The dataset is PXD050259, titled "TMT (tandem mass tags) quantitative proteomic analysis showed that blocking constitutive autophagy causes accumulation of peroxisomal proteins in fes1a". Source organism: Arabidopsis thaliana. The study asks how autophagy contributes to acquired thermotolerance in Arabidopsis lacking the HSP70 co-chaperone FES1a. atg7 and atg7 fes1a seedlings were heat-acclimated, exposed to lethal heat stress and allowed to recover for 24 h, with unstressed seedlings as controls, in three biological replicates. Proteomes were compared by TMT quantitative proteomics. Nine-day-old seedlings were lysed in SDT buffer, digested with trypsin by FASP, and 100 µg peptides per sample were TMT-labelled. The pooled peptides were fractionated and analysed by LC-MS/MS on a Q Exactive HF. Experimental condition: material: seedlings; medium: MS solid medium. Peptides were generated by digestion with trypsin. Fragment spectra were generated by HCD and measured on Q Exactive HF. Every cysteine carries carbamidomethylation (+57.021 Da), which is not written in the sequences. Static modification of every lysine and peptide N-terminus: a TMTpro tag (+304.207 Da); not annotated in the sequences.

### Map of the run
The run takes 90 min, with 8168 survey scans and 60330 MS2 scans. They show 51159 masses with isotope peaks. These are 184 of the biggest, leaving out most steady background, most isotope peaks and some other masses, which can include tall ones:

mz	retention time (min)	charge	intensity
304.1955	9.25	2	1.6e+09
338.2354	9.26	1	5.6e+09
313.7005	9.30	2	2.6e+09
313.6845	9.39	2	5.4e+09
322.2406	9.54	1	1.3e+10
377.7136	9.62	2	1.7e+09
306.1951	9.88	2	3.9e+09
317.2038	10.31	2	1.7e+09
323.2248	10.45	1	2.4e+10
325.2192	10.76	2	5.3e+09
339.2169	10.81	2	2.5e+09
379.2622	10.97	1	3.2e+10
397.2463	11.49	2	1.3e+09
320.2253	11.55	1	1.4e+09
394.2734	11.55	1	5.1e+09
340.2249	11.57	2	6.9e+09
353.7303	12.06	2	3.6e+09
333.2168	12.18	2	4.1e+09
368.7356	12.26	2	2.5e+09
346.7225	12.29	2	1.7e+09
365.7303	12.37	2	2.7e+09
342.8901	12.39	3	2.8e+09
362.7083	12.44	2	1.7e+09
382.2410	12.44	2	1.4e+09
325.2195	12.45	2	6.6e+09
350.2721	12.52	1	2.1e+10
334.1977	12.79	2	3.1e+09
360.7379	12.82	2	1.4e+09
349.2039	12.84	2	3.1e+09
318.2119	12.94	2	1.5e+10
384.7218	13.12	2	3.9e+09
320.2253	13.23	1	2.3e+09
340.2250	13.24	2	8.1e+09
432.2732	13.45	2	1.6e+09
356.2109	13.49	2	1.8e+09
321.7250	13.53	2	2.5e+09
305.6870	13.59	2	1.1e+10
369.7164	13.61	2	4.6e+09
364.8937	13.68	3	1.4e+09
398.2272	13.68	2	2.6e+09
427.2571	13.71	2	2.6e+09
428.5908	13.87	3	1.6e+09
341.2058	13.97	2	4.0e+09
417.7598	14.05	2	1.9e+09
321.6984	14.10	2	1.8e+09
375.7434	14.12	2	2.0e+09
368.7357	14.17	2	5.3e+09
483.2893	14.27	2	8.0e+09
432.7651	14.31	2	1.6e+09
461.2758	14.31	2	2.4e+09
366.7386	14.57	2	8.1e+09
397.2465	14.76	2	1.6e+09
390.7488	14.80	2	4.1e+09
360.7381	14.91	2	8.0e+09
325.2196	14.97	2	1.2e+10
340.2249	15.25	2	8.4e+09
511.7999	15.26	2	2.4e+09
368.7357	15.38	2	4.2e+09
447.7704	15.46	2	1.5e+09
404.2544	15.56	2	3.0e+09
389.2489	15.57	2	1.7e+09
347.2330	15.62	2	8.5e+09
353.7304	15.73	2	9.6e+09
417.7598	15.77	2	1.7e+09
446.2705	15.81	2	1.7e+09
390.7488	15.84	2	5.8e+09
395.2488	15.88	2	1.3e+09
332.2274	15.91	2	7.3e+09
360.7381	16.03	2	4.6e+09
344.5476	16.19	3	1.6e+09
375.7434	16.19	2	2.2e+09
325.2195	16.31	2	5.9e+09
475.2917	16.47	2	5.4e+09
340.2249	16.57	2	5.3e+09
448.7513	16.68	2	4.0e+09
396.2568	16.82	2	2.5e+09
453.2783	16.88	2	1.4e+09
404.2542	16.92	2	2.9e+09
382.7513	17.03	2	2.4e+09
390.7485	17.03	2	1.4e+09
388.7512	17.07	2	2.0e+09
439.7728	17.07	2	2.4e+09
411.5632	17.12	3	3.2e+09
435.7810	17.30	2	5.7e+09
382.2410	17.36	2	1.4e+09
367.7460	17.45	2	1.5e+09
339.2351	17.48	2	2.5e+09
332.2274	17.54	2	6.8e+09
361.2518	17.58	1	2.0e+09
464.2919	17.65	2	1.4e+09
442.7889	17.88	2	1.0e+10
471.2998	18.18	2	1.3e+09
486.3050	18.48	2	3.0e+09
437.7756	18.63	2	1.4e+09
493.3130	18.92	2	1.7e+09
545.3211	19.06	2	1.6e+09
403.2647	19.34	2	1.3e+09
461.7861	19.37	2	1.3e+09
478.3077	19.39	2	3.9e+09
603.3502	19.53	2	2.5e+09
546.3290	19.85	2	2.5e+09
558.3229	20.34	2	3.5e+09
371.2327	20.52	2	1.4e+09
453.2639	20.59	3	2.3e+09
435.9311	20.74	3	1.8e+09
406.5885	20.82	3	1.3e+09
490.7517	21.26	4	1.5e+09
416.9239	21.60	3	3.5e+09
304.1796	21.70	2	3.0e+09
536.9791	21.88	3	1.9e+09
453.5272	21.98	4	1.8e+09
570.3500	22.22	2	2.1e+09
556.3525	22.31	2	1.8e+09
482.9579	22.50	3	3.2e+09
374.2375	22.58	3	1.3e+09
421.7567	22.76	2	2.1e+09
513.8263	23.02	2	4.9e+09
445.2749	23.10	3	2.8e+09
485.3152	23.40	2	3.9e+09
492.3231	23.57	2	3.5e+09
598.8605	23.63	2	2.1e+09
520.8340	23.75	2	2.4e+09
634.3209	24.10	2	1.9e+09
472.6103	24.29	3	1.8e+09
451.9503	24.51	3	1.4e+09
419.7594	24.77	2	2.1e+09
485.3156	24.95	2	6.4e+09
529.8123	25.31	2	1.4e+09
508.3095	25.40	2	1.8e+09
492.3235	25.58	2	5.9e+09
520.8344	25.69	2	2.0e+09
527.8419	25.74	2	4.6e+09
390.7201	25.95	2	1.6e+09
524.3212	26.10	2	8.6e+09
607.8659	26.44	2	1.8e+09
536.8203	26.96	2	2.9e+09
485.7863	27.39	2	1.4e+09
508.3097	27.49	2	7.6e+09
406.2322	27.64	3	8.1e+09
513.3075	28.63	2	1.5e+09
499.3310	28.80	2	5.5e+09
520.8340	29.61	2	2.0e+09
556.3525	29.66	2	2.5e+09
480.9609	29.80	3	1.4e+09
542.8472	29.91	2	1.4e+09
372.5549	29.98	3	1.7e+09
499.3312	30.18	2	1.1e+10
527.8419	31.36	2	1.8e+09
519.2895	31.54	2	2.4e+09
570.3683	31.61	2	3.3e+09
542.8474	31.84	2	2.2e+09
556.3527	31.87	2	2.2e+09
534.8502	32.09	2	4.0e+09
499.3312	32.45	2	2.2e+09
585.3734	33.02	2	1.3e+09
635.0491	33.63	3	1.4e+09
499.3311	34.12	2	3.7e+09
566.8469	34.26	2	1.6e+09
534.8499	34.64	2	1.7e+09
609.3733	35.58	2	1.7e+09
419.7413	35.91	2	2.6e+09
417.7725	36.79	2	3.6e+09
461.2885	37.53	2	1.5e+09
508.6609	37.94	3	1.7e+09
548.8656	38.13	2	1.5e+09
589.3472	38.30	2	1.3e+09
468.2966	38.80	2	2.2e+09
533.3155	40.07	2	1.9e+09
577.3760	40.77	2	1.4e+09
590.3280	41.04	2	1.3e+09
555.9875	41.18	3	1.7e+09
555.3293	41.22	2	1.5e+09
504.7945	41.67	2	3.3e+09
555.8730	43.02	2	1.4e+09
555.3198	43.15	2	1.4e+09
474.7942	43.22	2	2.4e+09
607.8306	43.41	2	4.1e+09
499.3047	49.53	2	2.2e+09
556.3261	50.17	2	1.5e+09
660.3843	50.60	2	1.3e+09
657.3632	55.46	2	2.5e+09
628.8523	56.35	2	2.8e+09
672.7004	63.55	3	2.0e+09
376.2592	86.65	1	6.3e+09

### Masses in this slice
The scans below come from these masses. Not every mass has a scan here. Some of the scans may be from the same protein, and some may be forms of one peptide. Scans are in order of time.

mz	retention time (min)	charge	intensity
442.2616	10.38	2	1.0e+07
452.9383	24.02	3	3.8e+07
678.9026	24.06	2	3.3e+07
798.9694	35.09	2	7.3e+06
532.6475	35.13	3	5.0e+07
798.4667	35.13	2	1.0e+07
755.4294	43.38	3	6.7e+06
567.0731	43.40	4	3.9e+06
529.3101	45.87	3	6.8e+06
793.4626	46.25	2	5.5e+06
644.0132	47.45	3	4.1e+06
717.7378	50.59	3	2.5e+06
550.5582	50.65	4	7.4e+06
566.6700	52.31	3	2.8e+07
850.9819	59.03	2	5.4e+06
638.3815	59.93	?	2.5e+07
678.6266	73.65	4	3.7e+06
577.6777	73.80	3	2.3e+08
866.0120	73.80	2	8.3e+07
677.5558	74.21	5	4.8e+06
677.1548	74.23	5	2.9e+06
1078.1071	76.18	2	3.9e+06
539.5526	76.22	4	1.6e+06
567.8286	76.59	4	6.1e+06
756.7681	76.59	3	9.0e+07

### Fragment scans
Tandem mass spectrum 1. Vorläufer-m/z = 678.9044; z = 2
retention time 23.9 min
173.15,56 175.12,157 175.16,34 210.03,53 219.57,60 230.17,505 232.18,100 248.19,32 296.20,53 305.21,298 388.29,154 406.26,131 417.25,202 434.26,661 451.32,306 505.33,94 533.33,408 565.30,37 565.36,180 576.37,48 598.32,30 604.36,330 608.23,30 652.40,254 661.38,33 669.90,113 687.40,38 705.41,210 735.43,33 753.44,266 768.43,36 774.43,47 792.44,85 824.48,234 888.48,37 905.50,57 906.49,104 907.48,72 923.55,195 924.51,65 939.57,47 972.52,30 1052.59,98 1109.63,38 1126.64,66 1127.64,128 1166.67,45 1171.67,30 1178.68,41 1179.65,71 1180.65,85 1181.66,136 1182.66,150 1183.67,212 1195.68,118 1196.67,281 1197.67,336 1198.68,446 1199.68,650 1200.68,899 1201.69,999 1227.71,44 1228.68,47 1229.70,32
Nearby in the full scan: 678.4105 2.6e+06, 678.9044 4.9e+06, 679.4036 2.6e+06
Assigned peaks:
y1 +K	451.32
y2 +N	565.36
y3 +S	652.40
y4 +T	753.44
y5 +A	824.48
y6 +V	923.55
b1 +E	434.26
b2 +V	533.33
b3 +A	604.36
b4 +T	705.41
b5 +S	792.44
b6 +N	906.49
y4-H2O	735.43
b4-H2O	687.40
b5-H2O	774.43
b6-H2O	888.48
a1	406.26
a2	505.33
a3	576.37
precursor-H2O 2+	669.90
cleaved tag	305.21
Proposed peptide: EVATSNK
How sure: 0.99
Source protein: Protein disulfide isomerase-like 1-1 (PDIL1-1, Q9XI01) (or a close relative)

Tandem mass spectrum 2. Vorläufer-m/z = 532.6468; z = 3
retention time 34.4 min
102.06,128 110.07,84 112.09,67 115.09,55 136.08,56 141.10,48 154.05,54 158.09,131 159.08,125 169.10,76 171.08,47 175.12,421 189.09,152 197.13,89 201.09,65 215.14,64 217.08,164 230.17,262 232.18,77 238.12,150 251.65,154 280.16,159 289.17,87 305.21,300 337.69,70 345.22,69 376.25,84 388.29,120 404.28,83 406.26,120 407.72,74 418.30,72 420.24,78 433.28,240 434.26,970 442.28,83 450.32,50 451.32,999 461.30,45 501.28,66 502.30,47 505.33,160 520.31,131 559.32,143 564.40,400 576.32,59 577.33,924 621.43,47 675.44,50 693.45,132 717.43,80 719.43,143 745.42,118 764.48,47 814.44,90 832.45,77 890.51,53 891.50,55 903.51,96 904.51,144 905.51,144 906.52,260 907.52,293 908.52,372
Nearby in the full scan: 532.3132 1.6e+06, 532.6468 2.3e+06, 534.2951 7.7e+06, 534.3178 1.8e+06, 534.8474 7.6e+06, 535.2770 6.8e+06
Assigned peaks:
y1 +K	451.32
y2 +I	564.40
y3 +E	693.45
y4 +A	764.48
b1 +Q	433.28
b2 +S	520.31
b3 +G	577.33
b5 +PA	745.42
b6 +S	832.45
y3-H2O	675.44
b2-H2O	502.30
b3-H2O	559.32
b6-H2O	814.44
a5	717.43
imm E	102.06
cleaved tag	305.21
Proposed peptide: QSGPASAEIK
How sure: 0.99
Source protein: Protein disulfide isomerase-like 1-1 (PDIL1-1, Q9XI01)

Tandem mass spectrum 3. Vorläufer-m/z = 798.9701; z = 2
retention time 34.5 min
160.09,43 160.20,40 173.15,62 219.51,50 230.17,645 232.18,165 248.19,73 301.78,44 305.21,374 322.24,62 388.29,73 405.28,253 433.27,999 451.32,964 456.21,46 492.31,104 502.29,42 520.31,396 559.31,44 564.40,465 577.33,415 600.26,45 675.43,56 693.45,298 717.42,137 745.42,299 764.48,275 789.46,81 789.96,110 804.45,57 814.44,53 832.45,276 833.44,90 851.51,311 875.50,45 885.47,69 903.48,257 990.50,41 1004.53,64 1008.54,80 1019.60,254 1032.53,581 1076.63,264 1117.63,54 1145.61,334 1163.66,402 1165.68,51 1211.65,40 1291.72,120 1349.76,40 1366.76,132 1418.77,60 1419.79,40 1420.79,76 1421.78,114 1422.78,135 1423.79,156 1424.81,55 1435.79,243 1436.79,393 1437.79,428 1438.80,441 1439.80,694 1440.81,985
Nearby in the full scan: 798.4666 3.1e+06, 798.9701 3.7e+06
Assigned peaks:
y1 +K	451.32
y2 +I	564.40
y3 +E	693.45
y4 +A	764.48
y5 +S	851.51
y7 +PA	1019.60
y8 +G	1076.63
y9 +S	1163.66
b1 +Q	433.27
b2 +S	520.31
b3 +G	577.33
b5 +PA	745.42
b6 +S	832.45
b7 +A	903.48
b8 +E	1032.53
b9 +I	1145.61
y3-H2O	675.43
b2-H2O	502.29
b3-H2O	559.31
b6-H2O	814.44
b7-H2O	885.47
a1	405.28
a2	492.31
a5	717.42
a6	804.45
a7	875.50
a8	1004.53
precursor-H2O 2+	789.46
precursor-NH3 2+	789.96
int PASAE	456.21
cleaved tag	305.21
Proposed peptide: QSGPASAEIK selected as M+1
How sure: 0.99
Source protein: Protein disulfide isomerase-like 1-1 (PDIL1-1, Q9XI01)

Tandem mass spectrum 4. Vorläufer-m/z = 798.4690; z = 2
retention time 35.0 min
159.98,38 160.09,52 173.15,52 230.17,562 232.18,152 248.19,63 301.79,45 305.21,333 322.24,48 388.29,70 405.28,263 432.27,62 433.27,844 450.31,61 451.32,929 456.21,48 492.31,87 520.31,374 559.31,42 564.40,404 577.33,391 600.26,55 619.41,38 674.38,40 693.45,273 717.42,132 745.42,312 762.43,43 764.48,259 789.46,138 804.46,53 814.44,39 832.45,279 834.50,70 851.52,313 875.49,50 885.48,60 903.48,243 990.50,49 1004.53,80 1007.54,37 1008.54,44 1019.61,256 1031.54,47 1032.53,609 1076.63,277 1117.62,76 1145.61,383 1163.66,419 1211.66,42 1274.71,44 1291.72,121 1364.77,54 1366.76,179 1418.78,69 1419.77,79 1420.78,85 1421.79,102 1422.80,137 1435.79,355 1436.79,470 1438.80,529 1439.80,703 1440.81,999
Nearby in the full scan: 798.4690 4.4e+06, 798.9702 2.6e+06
Same neutral mass as scan 2, at another charge. The peaks in common include scan 2's b2, b3, b5, b6, y1, y2, y3 and y4.
Assigned peaks:
y1 +K	451.32
y2 +I	564.40
y3 +E	693.45
y4 +A	764.48
y5 +S	851.52
y7 +PA	1019.61
y8 +G	1076.63
y9 +S	1163.66
b1 +Q	433.27
b2 +S	520.31
b3 +G	577.33
b4 +P	674.38
b5 +A	745.42
b6 +S	832.45
b7 +A	903.48
b8 +E	1032.53
b9 +I	1145.61
b3-H2O	559.31
b6-H2O	814.44
b7-H2O	885.48
a1	405.28
a2	492.31
a5	717.42
a6	804.46
a7	875.49
a8	1004.53
a9	1117.62
precursor-H2O 2+	789.46
int PASAE	456.21
cleaved tag	305.21
Proposed peptide: QSGPASAEIK
How sure: 0.99
Source protein: Protein disulfide isomerase-like 1-1 (PDIL1-1, Q9XI01)

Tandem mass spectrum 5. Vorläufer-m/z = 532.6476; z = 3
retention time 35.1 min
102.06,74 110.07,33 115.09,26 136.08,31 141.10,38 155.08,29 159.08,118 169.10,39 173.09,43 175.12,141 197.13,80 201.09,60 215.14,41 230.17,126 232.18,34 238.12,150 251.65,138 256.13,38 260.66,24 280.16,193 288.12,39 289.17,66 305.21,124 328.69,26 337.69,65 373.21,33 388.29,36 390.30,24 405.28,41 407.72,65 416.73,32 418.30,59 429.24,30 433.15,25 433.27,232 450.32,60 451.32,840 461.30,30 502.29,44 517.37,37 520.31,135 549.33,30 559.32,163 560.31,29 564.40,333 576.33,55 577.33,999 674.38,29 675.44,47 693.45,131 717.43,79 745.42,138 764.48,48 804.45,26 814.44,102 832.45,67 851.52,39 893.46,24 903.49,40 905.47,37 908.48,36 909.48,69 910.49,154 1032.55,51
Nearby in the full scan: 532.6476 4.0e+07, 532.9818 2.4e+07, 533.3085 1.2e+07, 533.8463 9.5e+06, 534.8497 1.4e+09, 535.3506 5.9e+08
Same precursor as scan 2. The peaks in common include scan 2's b2, b3, b5, b6, y1, y2, y3 and y4.
Assigned peaks:
y1 +K	451.32
y2 +I	564.40
y3 +E	693.45
y4 +A	764.48
y5 +S	851.52
b1 +Q	433.27
b2 +S	520.31
b3 +G	577.33
b4 +P	674.38
b5 +A	745.42
b6 +S	832.45
b7 +A	903.49
y3-H2O	675.44
b2-H2O	502.29
b3-H2O	559.32
b6-H2O	814.44
a1	405.28
a3	549.33
a5	717.43
a6	804.45
int PA-CO	141.10
int GP	155.08
int AS	159.08
int PA	169.10
int AE-CO	173.09
int AE	201.09
int PAS-H2O	238.12
int PAS	256.13
int SAE	288.12
imm E	102.06
cleaved tag	305.21
Proposed peptide: QSGPASAEIK
How sure: 0.99
Source protein: Protein disulfide isomerase-like 1-1 (PDIL1-1, Q9XI01)

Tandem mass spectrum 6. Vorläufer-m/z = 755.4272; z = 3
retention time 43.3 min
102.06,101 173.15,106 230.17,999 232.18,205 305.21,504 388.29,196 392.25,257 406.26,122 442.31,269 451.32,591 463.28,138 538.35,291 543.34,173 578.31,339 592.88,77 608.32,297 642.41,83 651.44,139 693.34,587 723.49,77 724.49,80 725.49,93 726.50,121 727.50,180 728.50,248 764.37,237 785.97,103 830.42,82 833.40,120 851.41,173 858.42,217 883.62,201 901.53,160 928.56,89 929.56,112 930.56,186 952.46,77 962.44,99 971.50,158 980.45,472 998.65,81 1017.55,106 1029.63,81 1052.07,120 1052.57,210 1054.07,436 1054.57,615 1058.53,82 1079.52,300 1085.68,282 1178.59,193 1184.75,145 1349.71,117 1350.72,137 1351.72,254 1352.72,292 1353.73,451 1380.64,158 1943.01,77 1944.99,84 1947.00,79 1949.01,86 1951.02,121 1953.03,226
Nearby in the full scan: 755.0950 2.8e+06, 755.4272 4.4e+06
Assigned peaks:
y1 +K	451.32
y2 +K	883.62
y2 2+	442.31
y3 +D	998.65
y4 +S	1085.68
y4 2+	543.34
y5 +V	1184.75
y5 2+	592.88
y6 2+ +V	642.41
y9 2+ +ASE	785.97
b1 +S	392.25
b2 +A	463.28
b3 +D	578.31
b4 +D	693.34
b5 +A	764.37
b6 +S	851.41
b7 +E	980.45
b8 +V	1079.52
b9 +V	1178.59
b11 +SD	1380.64
b6-H2O	833.40
b7-H2O	962.44
a7	952.46
imm E	102.06
cleaved tag	305.21
Proposed peptide: SADDASEVVSDKK selected as M+1
How sure: 0.99
Source protein: Protein disulfide isomerase-like 1-1 (PDIL1-1, Q9XI01)

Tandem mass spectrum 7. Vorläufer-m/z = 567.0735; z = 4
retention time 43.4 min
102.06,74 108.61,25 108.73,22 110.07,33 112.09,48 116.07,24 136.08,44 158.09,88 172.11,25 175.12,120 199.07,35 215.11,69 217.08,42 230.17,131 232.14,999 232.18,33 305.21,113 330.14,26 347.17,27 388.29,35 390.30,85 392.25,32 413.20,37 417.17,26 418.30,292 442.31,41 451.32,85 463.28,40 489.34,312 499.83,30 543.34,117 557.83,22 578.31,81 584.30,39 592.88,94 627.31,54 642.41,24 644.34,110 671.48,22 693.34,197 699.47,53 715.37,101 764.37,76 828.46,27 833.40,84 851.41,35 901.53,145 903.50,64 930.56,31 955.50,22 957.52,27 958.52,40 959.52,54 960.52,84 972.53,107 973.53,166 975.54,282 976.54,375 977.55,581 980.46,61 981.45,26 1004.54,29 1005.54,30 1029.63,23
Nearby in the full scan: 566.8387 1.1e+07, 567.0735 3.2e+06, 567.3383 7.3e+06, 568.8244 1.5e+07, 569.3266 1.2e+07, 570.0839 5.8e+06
Assigned peaks:
y1 +K	451.32
y2 2+ +K	442.31
y3 2+ +D	499.83
y4 2+ +S	543.34
y5 2+ +V	592.88
y6 2+ +V	642.41
b1 +S	392.25
b2 +A	463.28
b3 +D	578.31
b4 +D	693.34
b5 +A	764.37
b6 +S	851.41
b7 +E	980.46
b6-H2O	833.40
imm E	102.06
cleaved tag	305.21
Proposed peptide: SADDASEVVSDKK selected as M+2
How sure: 0.99
Source protein: Protein disulfide isomerase-like 1-1 (PDIL1-1, Q9XI01)

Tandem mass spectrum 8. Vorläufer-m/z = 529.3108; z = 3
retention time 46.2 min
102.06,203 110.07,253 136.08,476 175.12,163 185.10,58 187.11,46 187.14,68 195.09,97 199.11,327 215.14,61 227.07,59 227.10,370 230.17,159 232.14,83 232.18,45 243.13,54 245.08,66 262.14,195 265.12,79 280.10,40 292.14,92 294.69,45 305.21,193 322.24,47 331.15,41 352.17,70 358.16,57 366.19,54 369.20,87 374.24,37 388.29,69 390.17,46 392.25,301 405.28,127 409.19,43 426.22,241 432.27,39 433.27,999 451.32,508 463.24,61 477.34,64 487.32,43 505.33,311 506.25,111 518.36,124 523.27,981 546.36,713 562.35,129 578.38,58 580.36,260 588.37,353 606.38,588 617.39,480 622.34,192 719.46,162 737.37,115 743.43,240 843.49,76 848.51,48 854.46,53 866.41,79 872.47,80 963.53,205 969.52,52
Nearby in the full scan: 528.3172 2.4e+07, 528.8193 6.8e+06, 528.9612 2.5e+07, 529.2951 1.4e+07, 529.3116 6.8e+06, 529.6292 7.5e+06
Assigned peaks:
y1 +K	451.32
y2 +E	580.36
y3 +Y	743.43
y4 +E	872.47
y5 +P	969.52
b1 +Q	433.27
b2 +L	546.36
b3 +A	617.39
b5 +PE	843.49
y2-H2O	562.35
y4-H2O	854.46
a1	405.28
a2	518.36
int PEY	390.17
imm E	102.06
imm Y	136.08
cleaved tag	305.21
Proposed peptide: QLAPEYEK
How sure: 0.90
Source protein: Protein disulfide isomerase-like 1-1 (PDIL1-1, Q9XI01)
Apparently also in the isolation window: SLTLEDVPGHGR (3+), giving y1 175.12, y2 232.14, y3 369.20, y4 426.22, b2 505.33, y5 523.27, b3 606.38, y6 622.34, b4 719.46, y7 737.37, y8 866.41, b6 963.53

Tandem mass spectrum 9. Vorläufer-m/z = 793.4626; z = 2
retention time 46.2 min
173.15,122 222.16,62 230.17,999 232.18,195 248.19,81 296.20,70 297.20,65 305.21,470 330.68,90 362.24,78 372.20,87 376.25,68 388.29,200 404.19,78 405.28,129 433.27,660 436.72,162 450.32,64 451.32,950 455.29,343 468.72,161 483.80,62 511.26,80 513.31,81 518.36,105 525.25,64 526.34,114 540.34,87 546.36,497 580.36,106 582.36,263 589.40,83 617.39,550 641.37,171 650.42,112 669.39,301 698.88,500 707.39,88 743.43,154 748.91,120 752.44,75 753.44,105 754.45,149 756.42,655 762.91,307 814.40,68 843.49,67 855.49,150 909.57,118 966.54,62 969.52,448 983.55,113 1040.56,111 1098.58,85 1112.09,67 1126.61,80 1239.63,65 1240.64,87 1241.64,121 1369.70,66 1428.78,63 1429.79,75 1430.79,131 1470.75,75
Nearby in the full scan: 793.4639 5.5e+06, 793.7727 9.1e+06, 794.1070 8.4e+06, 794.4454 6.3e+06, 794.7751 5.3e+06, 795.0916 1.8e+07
Same neutral mass as scan 8, at another charge and at about the same time. Recurring here: scan 8's b1, b2, b3, b5, y1, y2, y3 and y5.
Assigned peaks:
y1 +K	451.32
y2 +E	580.36
y3 +Y	743.43
y5 +PE	969.52
y6 +A	1040.56
b1 +Q	433.27
b2 +L	546.36
b3 +A	617.39
b5 +PE	843.49
a1	405.28
a2	518.36
a3	589.40
cleaved tag	305.21
Proposed peptide: QLAPEYEK
How sure: 0.90
Source protein: Protein disulfide isomerase-like 1-1 (PDIL1-1, Q9XI01)

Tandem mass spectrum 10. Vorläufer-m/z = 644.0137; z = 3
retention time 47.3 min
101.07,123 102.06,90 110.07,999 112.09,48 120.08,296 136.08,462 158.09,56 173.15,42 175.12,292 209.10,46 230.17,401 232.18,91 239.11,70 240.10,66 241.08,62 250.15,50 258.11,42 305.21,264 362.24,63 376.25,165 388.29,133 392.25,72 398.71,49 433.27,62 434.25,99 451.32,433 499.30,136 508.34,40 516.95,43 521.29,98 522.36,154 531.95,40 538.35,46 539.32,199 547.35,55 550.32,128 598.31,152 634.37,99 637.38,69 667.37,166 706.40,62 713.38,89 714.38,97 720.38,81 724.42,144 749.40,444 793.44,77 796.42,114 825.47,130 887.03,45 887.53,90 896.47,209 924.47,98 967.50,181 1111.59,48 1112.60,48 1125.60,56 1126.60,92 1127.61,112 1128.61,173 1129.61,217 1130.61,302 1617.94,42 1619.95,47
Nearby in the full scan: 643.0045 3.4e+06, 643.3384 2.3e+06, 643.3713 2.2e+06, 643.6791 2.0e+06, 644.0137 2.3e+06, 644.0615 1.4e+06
Assigned peaks:
y1 +K	451.32
y2 +A	522.36
y3 +D	637.38
y4 +S	724.42
y5 +T	825.47
b1 +S	392.25
b2 +E	521.29
b3 +L	634.37
b4 +D	749.40
b5 +F	896.47
b6 +A	967.50
y4-H2O	706.40
imm E	102.06
imm H	110.07
imm F	120.08
cleaved tag	305.21
Proposed peptide: SELDFAHTSDAK selected as M+1
How sure: 0.99
Source protein: Protein disulfide isomerase-like 1-1 (PDIL1-1, Q9XI01)

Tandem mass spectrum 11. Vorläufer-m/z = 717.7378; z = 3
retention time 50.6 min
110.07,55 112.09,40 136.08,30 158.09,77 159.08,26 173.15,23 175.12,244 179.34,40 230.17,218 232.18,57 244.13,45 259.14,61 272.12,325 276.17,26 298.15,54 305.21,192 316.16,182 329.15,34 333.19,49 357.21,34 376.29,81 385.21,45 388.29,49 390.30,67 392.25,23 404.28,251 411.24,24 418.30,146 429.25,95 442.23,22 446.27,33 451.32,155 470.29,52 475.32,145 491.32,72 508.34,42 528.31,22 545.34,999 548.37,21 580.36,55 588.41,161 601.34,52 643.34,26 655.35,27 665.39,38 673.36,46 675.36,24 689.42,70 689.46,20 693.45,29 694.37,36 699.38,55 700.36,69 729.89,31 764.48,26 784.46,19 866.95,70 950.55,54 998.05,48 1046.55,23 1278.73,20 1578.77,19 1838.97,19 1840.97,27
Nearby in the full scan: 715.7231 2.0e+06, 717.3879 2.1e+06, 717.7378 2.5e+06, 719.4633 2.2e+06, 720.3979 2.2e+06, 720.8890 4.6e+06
Assigned peaks:
y1 +K	451.32
y2 +E	580.36
y3 +L	693.45
y4 +A	764.48
y6 +GE	950.55
b1 +S	392.25
b3 2+ +KD	470.29
b5 2+ +FD	601.34
b7 2+ +GE	694.37
b8 2+ +A	729.89
cleaved tag	305.21
Proposed peptide: SKDFDGEALEK
How sure: 0.90
Source protein: Protein disulfide isomerase-like 1-1 (PDIL1-1, Q9XI01)

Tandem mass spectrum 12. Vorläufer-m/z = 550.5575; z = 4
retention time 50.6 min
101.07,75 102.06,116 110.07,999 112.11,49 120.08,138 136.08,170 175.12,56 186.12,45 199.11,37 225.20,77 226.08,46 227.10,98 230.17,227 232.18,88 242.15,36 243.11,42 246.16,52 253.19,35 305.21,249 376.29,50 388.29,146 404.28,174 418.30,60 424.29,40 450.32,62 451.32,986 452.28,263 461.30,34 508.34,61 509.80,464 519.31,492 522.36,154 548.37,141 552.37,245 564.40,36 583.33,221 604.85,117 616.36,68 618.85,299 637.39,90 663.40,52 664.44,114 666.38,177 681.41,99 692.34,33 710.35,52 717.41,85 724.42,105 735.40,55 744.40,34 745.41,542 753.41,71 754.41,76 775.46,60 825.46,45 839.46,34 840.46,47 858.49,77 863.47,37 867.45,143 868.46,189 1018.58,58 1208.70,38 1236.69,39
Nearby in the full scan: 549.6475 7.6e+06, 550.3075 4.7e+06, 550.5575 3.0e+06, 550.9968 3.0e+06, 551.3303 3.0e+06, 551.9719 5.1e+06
Assigned peaks:
y1 +K	451.32
y2 +A	522.36
y3 +D	637.39
y4 +S	724.42
y5 +T	825.46
b1 +L	418.30
b5 2+	452.28
b6 +D	1018.58
b6 2+	509.80
b7 2+ +F	583.33
b8 +A	1236.69
b8 2+	618.85
a8	1208.70
imm E	102.06
imm H	110.07
imm F	120.08
cleaved tag	305.21
Proposed peptide: LRSELDFAHTSDAK selected as M+1
How sure: 0.99
Source protein: Protein disulfide isomerase-like 1-1 (PDIL1-1, Q9XI01)

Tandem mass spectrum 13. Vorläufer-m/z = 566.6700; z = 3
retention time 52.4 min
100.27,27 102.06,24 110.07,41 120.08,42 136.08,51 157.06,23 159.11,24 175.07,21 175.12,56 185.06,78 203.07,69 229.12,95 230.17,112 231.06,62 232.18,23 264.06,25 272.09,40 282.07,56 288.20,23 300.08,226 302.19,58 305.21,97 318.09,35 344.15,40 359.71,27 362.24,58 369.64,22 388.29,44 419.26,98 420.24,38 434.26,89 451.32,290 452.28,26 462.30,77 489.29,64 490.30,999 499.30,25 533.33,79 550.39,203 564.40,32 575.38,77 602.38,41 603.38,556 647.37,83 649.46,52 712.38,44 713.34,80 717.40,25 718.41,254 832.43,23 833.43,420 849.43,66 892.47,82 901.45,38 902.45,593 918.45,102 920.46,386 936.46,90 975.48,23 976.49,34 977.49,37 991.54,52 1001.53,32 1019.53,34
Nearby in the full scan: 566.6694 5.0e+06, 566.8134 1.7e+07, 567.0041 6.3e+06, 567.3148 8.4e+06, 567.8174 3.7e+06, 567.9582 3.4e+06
Assigned peaks:
y1 +K	451.32
y2 +V	550.39
y3 +V	649.46
b1 +E	434.26
b2 +V	533.33
b3 +N	647.37
b5 +SD	849.43
b6 +S	936.46
b6-H2O	918.45
imm E	102.06
cleaved tag	305.21
Proposed peptide: EVNSDSLVVK
How sure: 0.99
Source protein: 2-C-methyl-D-erythritol 4-phosphate cytidylyltransferase, chloroplastic (ISPD, P69834)

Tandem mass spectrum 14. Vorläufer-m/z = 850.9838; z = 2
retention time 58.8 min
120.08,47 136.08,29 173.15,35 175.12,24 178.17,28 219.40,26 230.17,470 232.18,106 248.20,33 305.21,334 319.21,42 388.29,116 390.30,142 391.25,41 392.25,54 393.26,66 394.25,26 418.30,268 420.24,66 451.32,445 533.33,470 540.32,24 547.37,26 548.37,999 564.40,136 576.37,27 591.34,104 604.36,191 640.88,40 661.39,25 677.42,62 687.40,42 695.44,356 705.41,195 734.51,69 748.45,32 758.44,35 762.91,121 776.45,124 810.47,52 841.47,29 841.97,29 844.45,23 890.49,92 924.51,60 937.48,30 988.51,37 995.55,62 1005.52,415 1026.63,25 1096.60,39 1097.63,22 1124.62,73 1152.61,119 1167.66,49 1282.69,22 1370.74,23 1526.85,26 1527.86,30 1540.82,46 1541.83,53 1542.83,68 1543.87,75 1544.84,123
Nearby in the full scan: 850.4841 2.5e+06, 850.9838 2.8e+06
Assigned peaks:
y1 +K	451.32
y2 +P	548.37
y3 +F	695.44
y4 +D	810.47
y5 +N	924.51
y6 +A	995.55
y7 +T	1096.60
b1 +L	418.30
b2 +D	533.33
b3 +A	604.36
b4 +T	705.41
b5 +A	776.45
b6 +N	890.49
b7 +D	1005.52
b4-H2O	687.40
b5-H2O	758.44
a1	390.30
a3	576.37
a5	748.45
precursor-H2O 2+	841.47
precursor-NH3 2+	841.97
imm F	120.08
cleaved tag	305.21
Proposed peptide: LDATANDFPK selected as M+1
How sure: 0.99
Source protein: Protein disulfide isomerase-like 1-1 (PDIL1-1, Q9XI01)

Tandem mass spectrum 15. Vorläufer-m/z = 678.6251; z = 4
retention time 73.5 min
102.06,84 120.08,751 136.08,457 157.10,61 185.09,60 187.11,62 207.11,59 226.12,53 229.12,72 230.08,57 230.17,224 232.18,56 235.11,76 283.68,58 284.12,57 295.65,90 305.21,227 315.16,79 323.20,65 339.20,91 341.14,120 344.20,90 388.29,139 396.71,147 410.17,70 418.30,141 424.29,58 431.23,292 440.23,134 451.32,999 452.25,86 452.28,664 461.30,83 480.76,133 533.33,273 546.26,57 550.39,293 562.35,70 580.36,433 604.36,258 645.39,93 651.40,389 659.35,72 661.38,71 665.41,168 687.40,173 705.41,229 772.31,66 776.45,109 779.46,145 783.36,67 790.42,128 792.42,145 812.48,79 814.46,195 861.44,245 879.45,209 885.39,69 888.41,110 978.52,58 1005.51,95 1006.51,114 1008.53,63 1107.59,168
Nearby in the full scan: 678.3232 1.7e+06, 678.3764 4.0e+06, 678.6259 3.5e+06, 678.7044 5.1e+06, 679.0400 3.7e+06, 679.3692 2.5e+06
Assigned peaks:
y1 +K	451.32
y2 +V	550.39
y3 +D	665.41
y4 +F	812.48
y8 2+	779.46
b1 +L	418.30
b2 +D	533.33
b3 +A	604.36
b4 +T	705.41
b5 +A	776.45
b7 +N(+0.98)D	1006.51
b4-H2O	687.40
int PKD	645.39
int PKDTFD	1008.53
imm F	120.08
cleaved tag	305.21
Proposed peptide: LDATAN(+0.98)DFPKDTFDVK selected as M+1
How sure: 0.65
Next best: LDATANDFPKDTFDVK selected as M+2, 0.20
The extra dalton could be deamidation or an isotope peak.
Source protein: Protein disulfide isomerase-like 1-1 (PDIL1-1, Q9XI01)

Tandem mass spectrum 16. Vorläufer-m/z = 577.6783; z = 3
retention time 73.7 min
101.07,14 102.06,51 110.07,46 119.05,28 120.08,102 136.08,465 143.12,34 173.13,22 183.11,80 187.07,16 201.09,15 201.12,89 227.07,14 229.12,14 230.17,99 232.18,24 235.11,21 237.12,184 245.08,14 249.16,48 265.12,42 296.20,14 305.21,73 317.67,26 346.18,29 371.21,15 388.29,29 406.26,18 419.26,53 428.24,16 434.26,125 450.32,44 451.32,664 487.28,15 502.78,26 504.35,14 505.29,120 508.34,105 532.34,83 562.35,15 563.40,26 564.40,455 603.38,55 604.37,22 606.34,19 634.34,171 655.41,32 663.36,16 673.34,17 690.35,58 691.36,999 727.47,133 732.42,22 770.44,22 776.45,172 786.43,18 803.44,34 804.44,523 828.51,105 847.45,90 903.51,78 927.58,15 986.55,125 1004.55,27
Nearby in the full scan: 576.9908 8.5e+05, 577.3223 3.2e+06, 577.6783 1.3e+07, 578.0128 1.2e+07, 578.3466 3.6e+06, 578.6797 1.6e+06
Assigned peaks:
y1 +K	451.32
y2 +L	564.40
y3 +Y	727.47
y4 +T	828.51
y5 +V	927.58
b1 +E	434.26
b2 +A	505.29
b3 +E	634.34
b4 +G	691.36
b5 +I	804.44
b6 +V	903.51
b7 +T	1004.55
b2-H2O	487.28
b4-H2O	673.34
b5-H2O	786.43
b7-H2O	986.55
a1	406.26
a3	606.34
a4	663.36
a5	776.45
int VT-CO	173.13
int VT-H2O	183.11
int EG	187.07
int AE	201.09
int VT	201.12
int TY-CO	237.12
int TY	265.12
imm E	102.06
imm Y	136.08
cleaved tag	305.21
Proposed peptide: EAEGIVTYLK
How sure: 0.99
Source protein: Protein disulfide isomerase-like 1-1 (PDIL1-1, Q9XI01) (or a close relative)

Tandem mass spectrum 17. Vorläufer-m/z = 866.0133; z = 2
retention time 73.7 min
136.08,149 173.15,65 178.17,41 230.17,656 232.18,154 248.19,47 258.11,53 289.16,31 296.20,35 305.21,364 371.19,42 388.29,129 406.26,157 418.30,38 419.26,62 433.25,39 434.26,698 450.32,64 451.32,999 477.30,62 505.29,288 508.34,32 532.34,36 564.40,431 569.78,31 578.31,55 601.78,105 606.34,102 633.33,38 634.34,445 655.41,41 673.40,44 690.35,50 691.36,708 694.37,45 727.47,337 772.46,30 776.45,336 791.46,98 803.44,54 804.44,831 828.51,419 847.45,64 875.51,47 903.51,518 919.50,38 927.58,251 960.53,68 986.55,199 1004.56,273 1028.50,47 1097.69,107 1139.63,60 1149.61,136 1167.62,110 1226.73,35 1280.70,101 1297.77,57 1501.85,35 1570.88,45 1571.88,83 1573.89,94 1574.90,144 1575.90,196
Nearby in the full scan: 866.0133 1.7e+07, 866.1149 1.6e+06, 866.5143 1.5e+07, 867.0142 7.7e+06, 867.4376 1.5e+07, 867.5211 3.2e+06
Same neutral mass as scan 16, at another charge and at about the same time. Shared peaks include scan 16's b5, b6, b7, y1, y2, y3, y4 and y5.
Assigned peaks:
y1 +K	451.32
y2 +L	564.40
y3 +Y	727.47
y4 +T	828.51
y5 +V	927.58
y7 +GI	1097.69
y8 +E	1226.73
y9 +A	1297.77
b1 +E	434.26
b2 +A	505.29
b3 +E	634.34
b4 +G	691.36
b5 +I	804.44
b6 +V	903.51
b7 +T	1004.56
b8 +Y	1167.62
b9 +L	1280.70
b7-H2O	986.55
b8-H2O	1149.61
a1	406.26
a2	477.30
a3	606.34
a5	776.45
a6	875.51
a8	1139.63
int AEG	258.11
int AEGI	371.19
imm Y	136.08
cleaved tag	305.21
Proposed peptide: EAEGIVTYLK
How sure: 0.99
Source protein: Protein disulfide isomerase-like 1-1 (PDIL1-1, Q9XI01) (or a close relative)

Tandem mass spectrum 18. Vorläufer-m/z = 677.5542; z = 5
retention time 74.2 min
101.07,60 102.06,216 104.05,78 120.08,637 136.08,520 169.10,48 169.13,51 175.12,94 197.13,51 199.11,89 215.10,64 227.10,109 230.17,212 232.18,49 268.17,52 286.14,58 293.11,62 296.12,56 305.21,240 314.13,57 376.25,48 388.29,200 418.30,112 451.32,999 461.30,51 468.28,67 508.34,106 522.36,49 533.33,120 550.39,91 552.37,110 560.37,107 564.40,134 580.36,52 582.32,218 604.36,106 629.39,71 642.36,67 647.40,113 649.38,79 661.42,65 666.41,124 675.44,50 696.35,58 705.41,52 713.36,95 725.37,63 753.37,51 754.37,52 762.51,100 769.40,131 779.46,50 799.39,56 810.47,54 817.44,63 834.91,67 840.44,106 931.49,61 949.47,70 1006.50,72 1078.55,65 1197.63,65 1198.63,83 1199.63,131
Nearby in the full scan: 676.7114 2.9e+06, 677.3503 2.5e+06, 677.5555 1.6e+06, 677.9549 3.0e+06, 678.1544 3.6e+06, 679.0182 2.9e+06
Assigned peaks:
y1 +K	451.32
y2 +I	564.40
y4 +PT	762.51
b1 +I	418.30
b2 +D	533.33
b3 +A	604.36
b11 2+	799.39
imm Q	101.07
imm E	102.06
imm F	120.08
imm Y	136.08
cleaved tag	305.21
Proposed peptide: IDASEETN(+0.98)REFATQYEVQGFPTIK selected as M+1
How sure: 0.65
Next best: IDASEETNREFATQYEVQGFPTIK selected as M+2, 0.15
The extra dalton could be deamidation or an isotope peak.
Source protein: Protein disulfide isomerase-like 1-1 (PDIL1-1, Q9XI01), if the peptide is right

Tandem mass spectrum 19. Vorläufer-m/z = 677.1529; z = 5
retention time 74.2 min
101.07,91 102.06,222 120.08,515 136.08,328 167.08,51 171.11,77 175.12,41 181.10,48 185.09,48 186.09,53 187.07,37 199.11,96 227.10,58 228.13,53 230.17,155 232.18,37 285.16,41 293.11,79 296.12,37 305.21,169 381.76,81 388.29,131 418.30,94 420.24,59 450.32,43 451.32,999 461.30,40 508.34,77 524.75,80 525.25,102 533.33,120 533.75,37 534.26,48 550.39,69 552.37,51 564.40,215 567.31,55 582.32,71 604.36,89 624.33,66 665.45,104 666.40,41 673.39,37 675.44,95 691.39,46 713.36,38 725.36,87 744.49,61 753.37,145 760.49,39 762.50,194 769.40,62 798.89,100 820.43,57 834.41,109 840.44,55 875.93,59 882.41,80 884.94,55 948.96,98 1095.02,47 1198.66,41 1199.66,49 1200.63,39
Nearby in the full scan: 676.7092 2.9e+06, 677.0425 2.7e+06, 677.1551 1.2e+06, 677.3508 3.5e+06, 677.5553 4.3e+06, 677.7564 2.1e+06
Assigned peaks:
y1 +K	451.32
y2 +I	564.40
y3 +T	665.45
y4 +P	762.50
y4 2+	381.76
b1 +I	418.30
b2 +D	533.33
b3 +A	604.36
b4 +S	691.39
b5 +E	820.43
b10 2+	725.36
b11 2+ +F	798.89
b12 2+ +A	834.41
b13 2+ +T	884.94
b14 2+ +Q	948.96
b16 2+ +YE	1095.02
y4-H2O	744.49
b4-H2O	673.39
b13-H2O 2+	875.93
int PT-CO	171.11
int PT-H2O	181.10
int QG	186.09
int DA	187.07
int PT	199.11
int VQ	228.13
int VQG	285.16
int YE	293.11
imm Q	101.07
imm E	102.06
imm F	120.08
imm Y	136.08
cleaved tag	305.21
Proposed peptide: IDASEETNREFATQYEVQGFPTIK
How sure: 0.99
Source protein: Protein disulfide isomerase-like 1-1 (PDIL1-1, Q9XI01)

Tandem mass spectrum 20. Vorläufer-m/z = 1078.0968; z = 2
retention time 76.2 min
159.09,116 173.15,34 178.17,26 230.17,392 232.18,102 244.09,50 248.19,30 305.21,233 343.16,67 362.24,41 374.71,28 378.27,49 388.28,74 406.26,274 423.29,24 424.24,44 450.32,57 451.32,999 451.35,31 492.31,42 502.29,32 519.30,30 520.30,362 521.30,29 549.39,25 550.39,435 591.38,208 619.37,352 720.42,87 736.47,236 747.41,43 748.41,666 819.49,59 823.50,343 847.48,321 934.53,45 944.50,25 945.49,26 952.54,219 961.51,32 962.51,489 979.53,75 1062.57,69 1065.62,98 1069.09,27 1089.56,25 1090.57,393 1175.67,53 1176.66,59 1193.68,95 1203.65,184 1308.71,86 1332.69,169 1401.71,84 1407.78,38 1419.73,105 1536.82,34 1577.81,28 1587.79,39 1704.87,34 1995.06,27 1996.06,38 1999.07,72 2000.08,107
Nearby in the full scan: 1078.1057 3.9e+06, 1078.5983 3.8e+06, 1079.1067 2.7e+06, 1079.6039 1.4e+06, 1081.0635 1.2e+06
Assigned peaks:
y1 +K	451.32
y2 +V	550.39
y3 +W	736.47
y4 +S	823.50
y5 +E	952.54
y6 +I	1065.62
y7 +Q	1193.68
y8 +D	1308.71
y9 +V	1407.78
y10 +E	1536.82
b1 +T	406.26
b2 +N	520.30
b3 +V	619.37
b4 +E	748.41
b5 +V	847.48
b6 +D	962.51
b7 +Q	1090.57
b8 +I	1203.65
b9 +E	1332.69
b10 +S	1419.73
b12 +WV	1704.87
y5-H2O	934.53
y7-H2O	1175.67
y7-NH3	1176.66
b2-H2O	502.29
b6-H2O	944.50
b6-NH3	945.49
b10-H2O	1401.71
b11-H2O	1587.79
a1	378.27
a2	492.31
a3	591.38
a4	720.42
a5	819.49
a7	1062.57
precursor-H2O 2+	1069.09
int DQ	244.09
int NVE	343.16
imm W	159.09
cleaved tag	305.21
Proposed peptide: TNVEVDQIESWVK
How sure: 0.99
Source protein: Protein disulfide isomerase-like 1-1 (PDIL1-1, Q9XI01)

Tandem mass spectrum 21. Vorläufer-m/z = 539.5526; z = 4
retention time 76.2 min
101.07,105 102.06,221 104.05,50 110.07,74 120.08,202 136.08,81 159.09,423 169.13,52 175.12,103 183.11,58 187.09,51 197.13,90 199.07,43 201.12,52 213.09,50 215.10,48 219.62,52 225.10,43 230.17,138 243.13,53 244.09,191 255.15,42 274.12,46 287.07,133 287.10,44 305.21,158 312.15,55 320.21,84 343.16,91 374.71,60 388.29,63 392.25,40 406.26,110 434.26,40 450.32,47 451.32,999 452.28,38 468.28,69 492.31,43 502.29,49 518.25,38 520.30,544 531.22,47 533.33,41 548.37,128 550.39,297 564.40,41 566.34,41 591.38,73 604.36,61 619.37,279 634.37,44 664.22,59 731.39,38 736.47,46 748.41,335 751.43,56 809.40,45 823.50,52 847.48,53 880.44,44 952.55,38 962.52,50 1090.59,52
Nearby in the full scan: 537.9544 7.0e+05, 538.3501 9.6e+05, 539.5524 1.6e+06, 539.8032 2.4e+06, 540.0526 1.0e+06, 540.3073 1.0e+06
Same neutral mass as scan 20, in a different charge state and at about the same time. Shared peaks include scan 20's b2, b3, b4, b5, y1, y2, y3 and y4.
Assigned peaks:
y1 +K	451.32
y2 +V	550.39
y3 +W	736.47
y4 +S	823.50
b1 +T	406.26
b2 +N	520.30
b3 +V	619.37
b4 +E	748.41
b5 +V	847.48
b2-H2O	502.29
b4-NH3	731.39
a2	492.31
a3	591.38
int VD	215.10
int IE	243.13
int DQ	244.09
int SW	274.12
int NVE	343.16
imm Q	101.07
imm E	102.06
imm W	159.09
cleaved tag	305.21
Proposed peptide: TNVEVDQIESWVK
How sure: 0.99
Source protein: Protein disulfide isomerase-like 1-1 (PDIL1-1, Q9XI01)

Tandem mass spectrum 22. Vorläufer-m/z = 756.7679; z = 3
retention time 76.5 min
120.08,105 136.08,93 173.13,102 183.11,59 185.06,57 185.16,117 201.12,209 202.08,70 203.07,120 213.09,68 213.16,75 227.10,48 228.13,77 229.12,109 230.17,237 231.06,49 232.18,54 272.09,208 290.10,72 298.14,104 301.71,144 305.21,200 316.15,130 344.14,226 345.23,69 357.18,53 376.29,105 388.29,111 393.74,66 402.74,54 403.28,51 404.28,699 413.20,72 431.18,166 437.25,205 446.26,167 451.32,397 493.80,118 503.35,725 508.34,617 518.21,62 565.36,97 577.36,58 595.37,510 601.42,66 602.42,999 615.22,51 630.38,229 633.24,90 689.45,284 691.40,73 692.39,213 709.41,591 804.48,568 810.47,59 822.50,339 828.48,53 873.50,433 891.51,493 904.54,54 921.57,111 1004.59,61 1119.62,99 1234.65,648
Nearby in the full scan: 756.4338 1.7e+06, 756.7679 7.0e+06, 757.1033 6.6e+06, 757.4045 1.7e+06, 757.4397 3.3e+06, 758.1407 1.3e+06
Assigned peaks:
y1 +K	451.32
y2 +G	508.34
y3 +S	595.37
y4 +N	709.41
y5 +L	822.50
y6 +V	921.57
b1 +V	404.28
b2 +V	503.35
b3 +V	602.42
b4 +S	689.45
b5 +D	804.48
b6 +S	891.51
b7 +L	1004.59
b8 +D	1119.62
b9 +D	1234.65
y3-H2O	577.36
y4-H2O	691.40
y4-NH3	692.39
y6-NH3	904.54
b6-H2O	873.50
a1	376.29
int SL-CO	173.13
int SL-H2O	183.11
int SD-H2O	185.06
int IV-CO	185.16
int SL	201.12
int NS	202.08
int SD	203.07
int IV	213.16
int LN	228.13
int LD	229.12
int DD	231.06
int SDS-H2O	272.09
int SDS	290.10
int DSL-H2O	298.14
int DSL	316.15
int LDD	344.14
int DSLD	431.18
cleaved tag	305.21
Proposed peptide: VVVSDSLDDIVLNSGK
How sure: 0.99
Source protein: Protein disulfide isomerase-like 1-1 (PDIL1-1, Q9XI01)

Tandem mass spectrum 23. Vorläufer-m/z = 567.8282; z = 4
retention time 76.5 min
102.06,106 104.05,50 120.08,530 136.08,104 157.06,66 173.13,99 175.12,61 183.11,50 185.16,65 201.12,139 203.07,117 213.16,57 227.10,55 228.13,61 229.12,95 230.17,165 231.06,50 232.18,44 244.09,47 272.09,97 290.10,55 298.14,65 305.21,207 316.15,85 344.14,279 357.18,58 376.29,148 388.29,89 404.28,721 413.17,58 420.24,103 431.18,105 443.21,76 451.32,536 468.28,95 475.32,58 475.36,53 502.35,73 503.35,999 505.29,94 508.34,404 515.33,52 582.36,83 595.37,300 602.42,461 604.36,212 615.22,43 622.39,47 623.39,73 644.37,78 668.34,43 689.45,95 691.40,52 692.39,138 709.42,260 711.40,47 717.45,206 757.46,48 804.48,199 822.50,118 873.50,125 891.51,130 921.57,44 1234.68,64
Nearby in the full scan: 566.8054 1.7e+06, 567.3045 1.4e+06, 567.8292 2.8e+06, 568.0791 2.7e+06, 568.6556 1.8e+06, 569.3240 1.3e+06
The same neutral mass as scan 22, in a different charge state and at about the same time. Shared peaks include scan 22's b5, b6, y1, y2, y3, y4, y5 and y6.
Assigned peaks:
y1 +K	451.32
y2 +G	508.34
y3 +S	595.37
y4 +N	709.42
y5 +L	822.50
y6 +V	921.57
b1 +V	404.28
b2 +V	503.35
b3 +V	602.42
b4 +S	689.45
b5 +D	804.48
b6 +S	891.51
y4-H2O	691.40
y4-NH3	692.39
b6-H2O	873.50
a1	376.29
a2	475.36
int SL-CO	173.13
int SL-H2O	183.11
int IV-CO	185.16
int SL	201.12
int SD	203.07
int IV	213.16
int LN	228.13
int LD	229.12
int DD	231.06
int SDS-H2O	272.09
int SDS	290.10
int DSL-H2O	298.14
int DSL	316.15
int LDD	344.14
int DSLD	431.18
int DDIV	443.21
cleaved tag	305.21
Proposed peptide: VVVSDSLDDIVLNSGK
How sure: 0.99
Source protein: Protein disulfide isomerase-like 1-1 (PDIL1-1, Q9XI01)

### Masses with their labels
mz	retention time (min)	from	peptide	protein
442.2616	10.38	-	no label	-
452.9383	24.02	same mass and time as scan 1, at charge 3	EVATSNK	PDIL1-1 (or a close relative)
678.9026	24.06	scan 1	EVATSNK	PDIL1-1 (or a close relative)
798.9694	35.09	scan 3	QSGPASAEIK selected as M+1	PDIL1-1
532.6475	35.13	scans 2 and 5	QSGPASAEIK	PDIL1-1
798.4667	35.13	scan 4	QSGPASAEIK	PDIL1-1
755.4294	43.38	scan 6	SADDASEVVSDKK selected as M+1	PDIL1-1
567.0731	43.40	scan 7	SADDASEVVSDKK selected as M+2	PDIL1-1
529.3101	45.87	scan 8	QLAPEYEK	PDIL1-1
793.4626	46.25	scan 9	QLAPEYEK	PDIL1-1
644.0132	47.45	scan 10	SELDFAHTSDAK selected as M+1	PDIL1-1
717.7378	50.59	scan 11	SKDFDGEALEK	PDIL1-1
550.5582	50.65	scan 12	LRSELDFAHTSDAK selected as M+1	PDIL1-1
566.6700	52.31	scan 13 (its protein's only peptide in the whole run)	EVNSDSLVVK	ISPD (rests on one peptide)
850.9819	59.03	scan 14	LDATANDFPK selected as M+1	PDIL1-1
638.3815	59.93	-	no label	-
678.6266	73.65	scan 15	LDATAN(+0.98)DFPKDTFDVK selected as M+1 (uncertain)	PDIL1-1
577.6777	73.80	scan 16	EAEGIVTYLK	PDIL1-1 (or a close relative)
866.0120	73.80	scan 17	EAEGIVTYLK	PDIL1-1 (or a close relative)
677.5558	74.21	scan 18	IDASEETN(+0.98)REFATQYEVQGFPTIK selected as M+1 (uncertain)	PDIL1-1, if the peptide is right
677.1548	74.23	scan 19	IDASEETNREFATQYEVQGFPTIK	PDIL1-1
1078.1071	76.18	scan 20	TNVEVDQIESWVK	PDIL1-1
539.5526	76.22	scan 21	TNVEVDQIESWVK	PDIL1-1
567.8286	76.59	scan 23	VVVSDSLDDIVLNSGK	PDIL1-1
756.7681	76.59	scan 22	VVVSDSLDDIVLNSGK	PDIL1-1

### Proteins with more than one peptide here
- Scans 1, 2, 3, 4, 5, 6, 7, 8, 9, 10, 11, 12, 14, 15, 16, 17, 19, 20, 21, 22 and 23: 13 peptides of Protein disulfide isomerase-like 1-1 (PDIL1-1, Q9XI01). These scans cover residues 64-71, 88-111, 128-137, 139-161, 186-199, 226-236, 290-296, 340-352, 378-393 and 432-447 of its 501 residues. 2 of the peptides could also come from a close relative. Scan 18 may belong here too.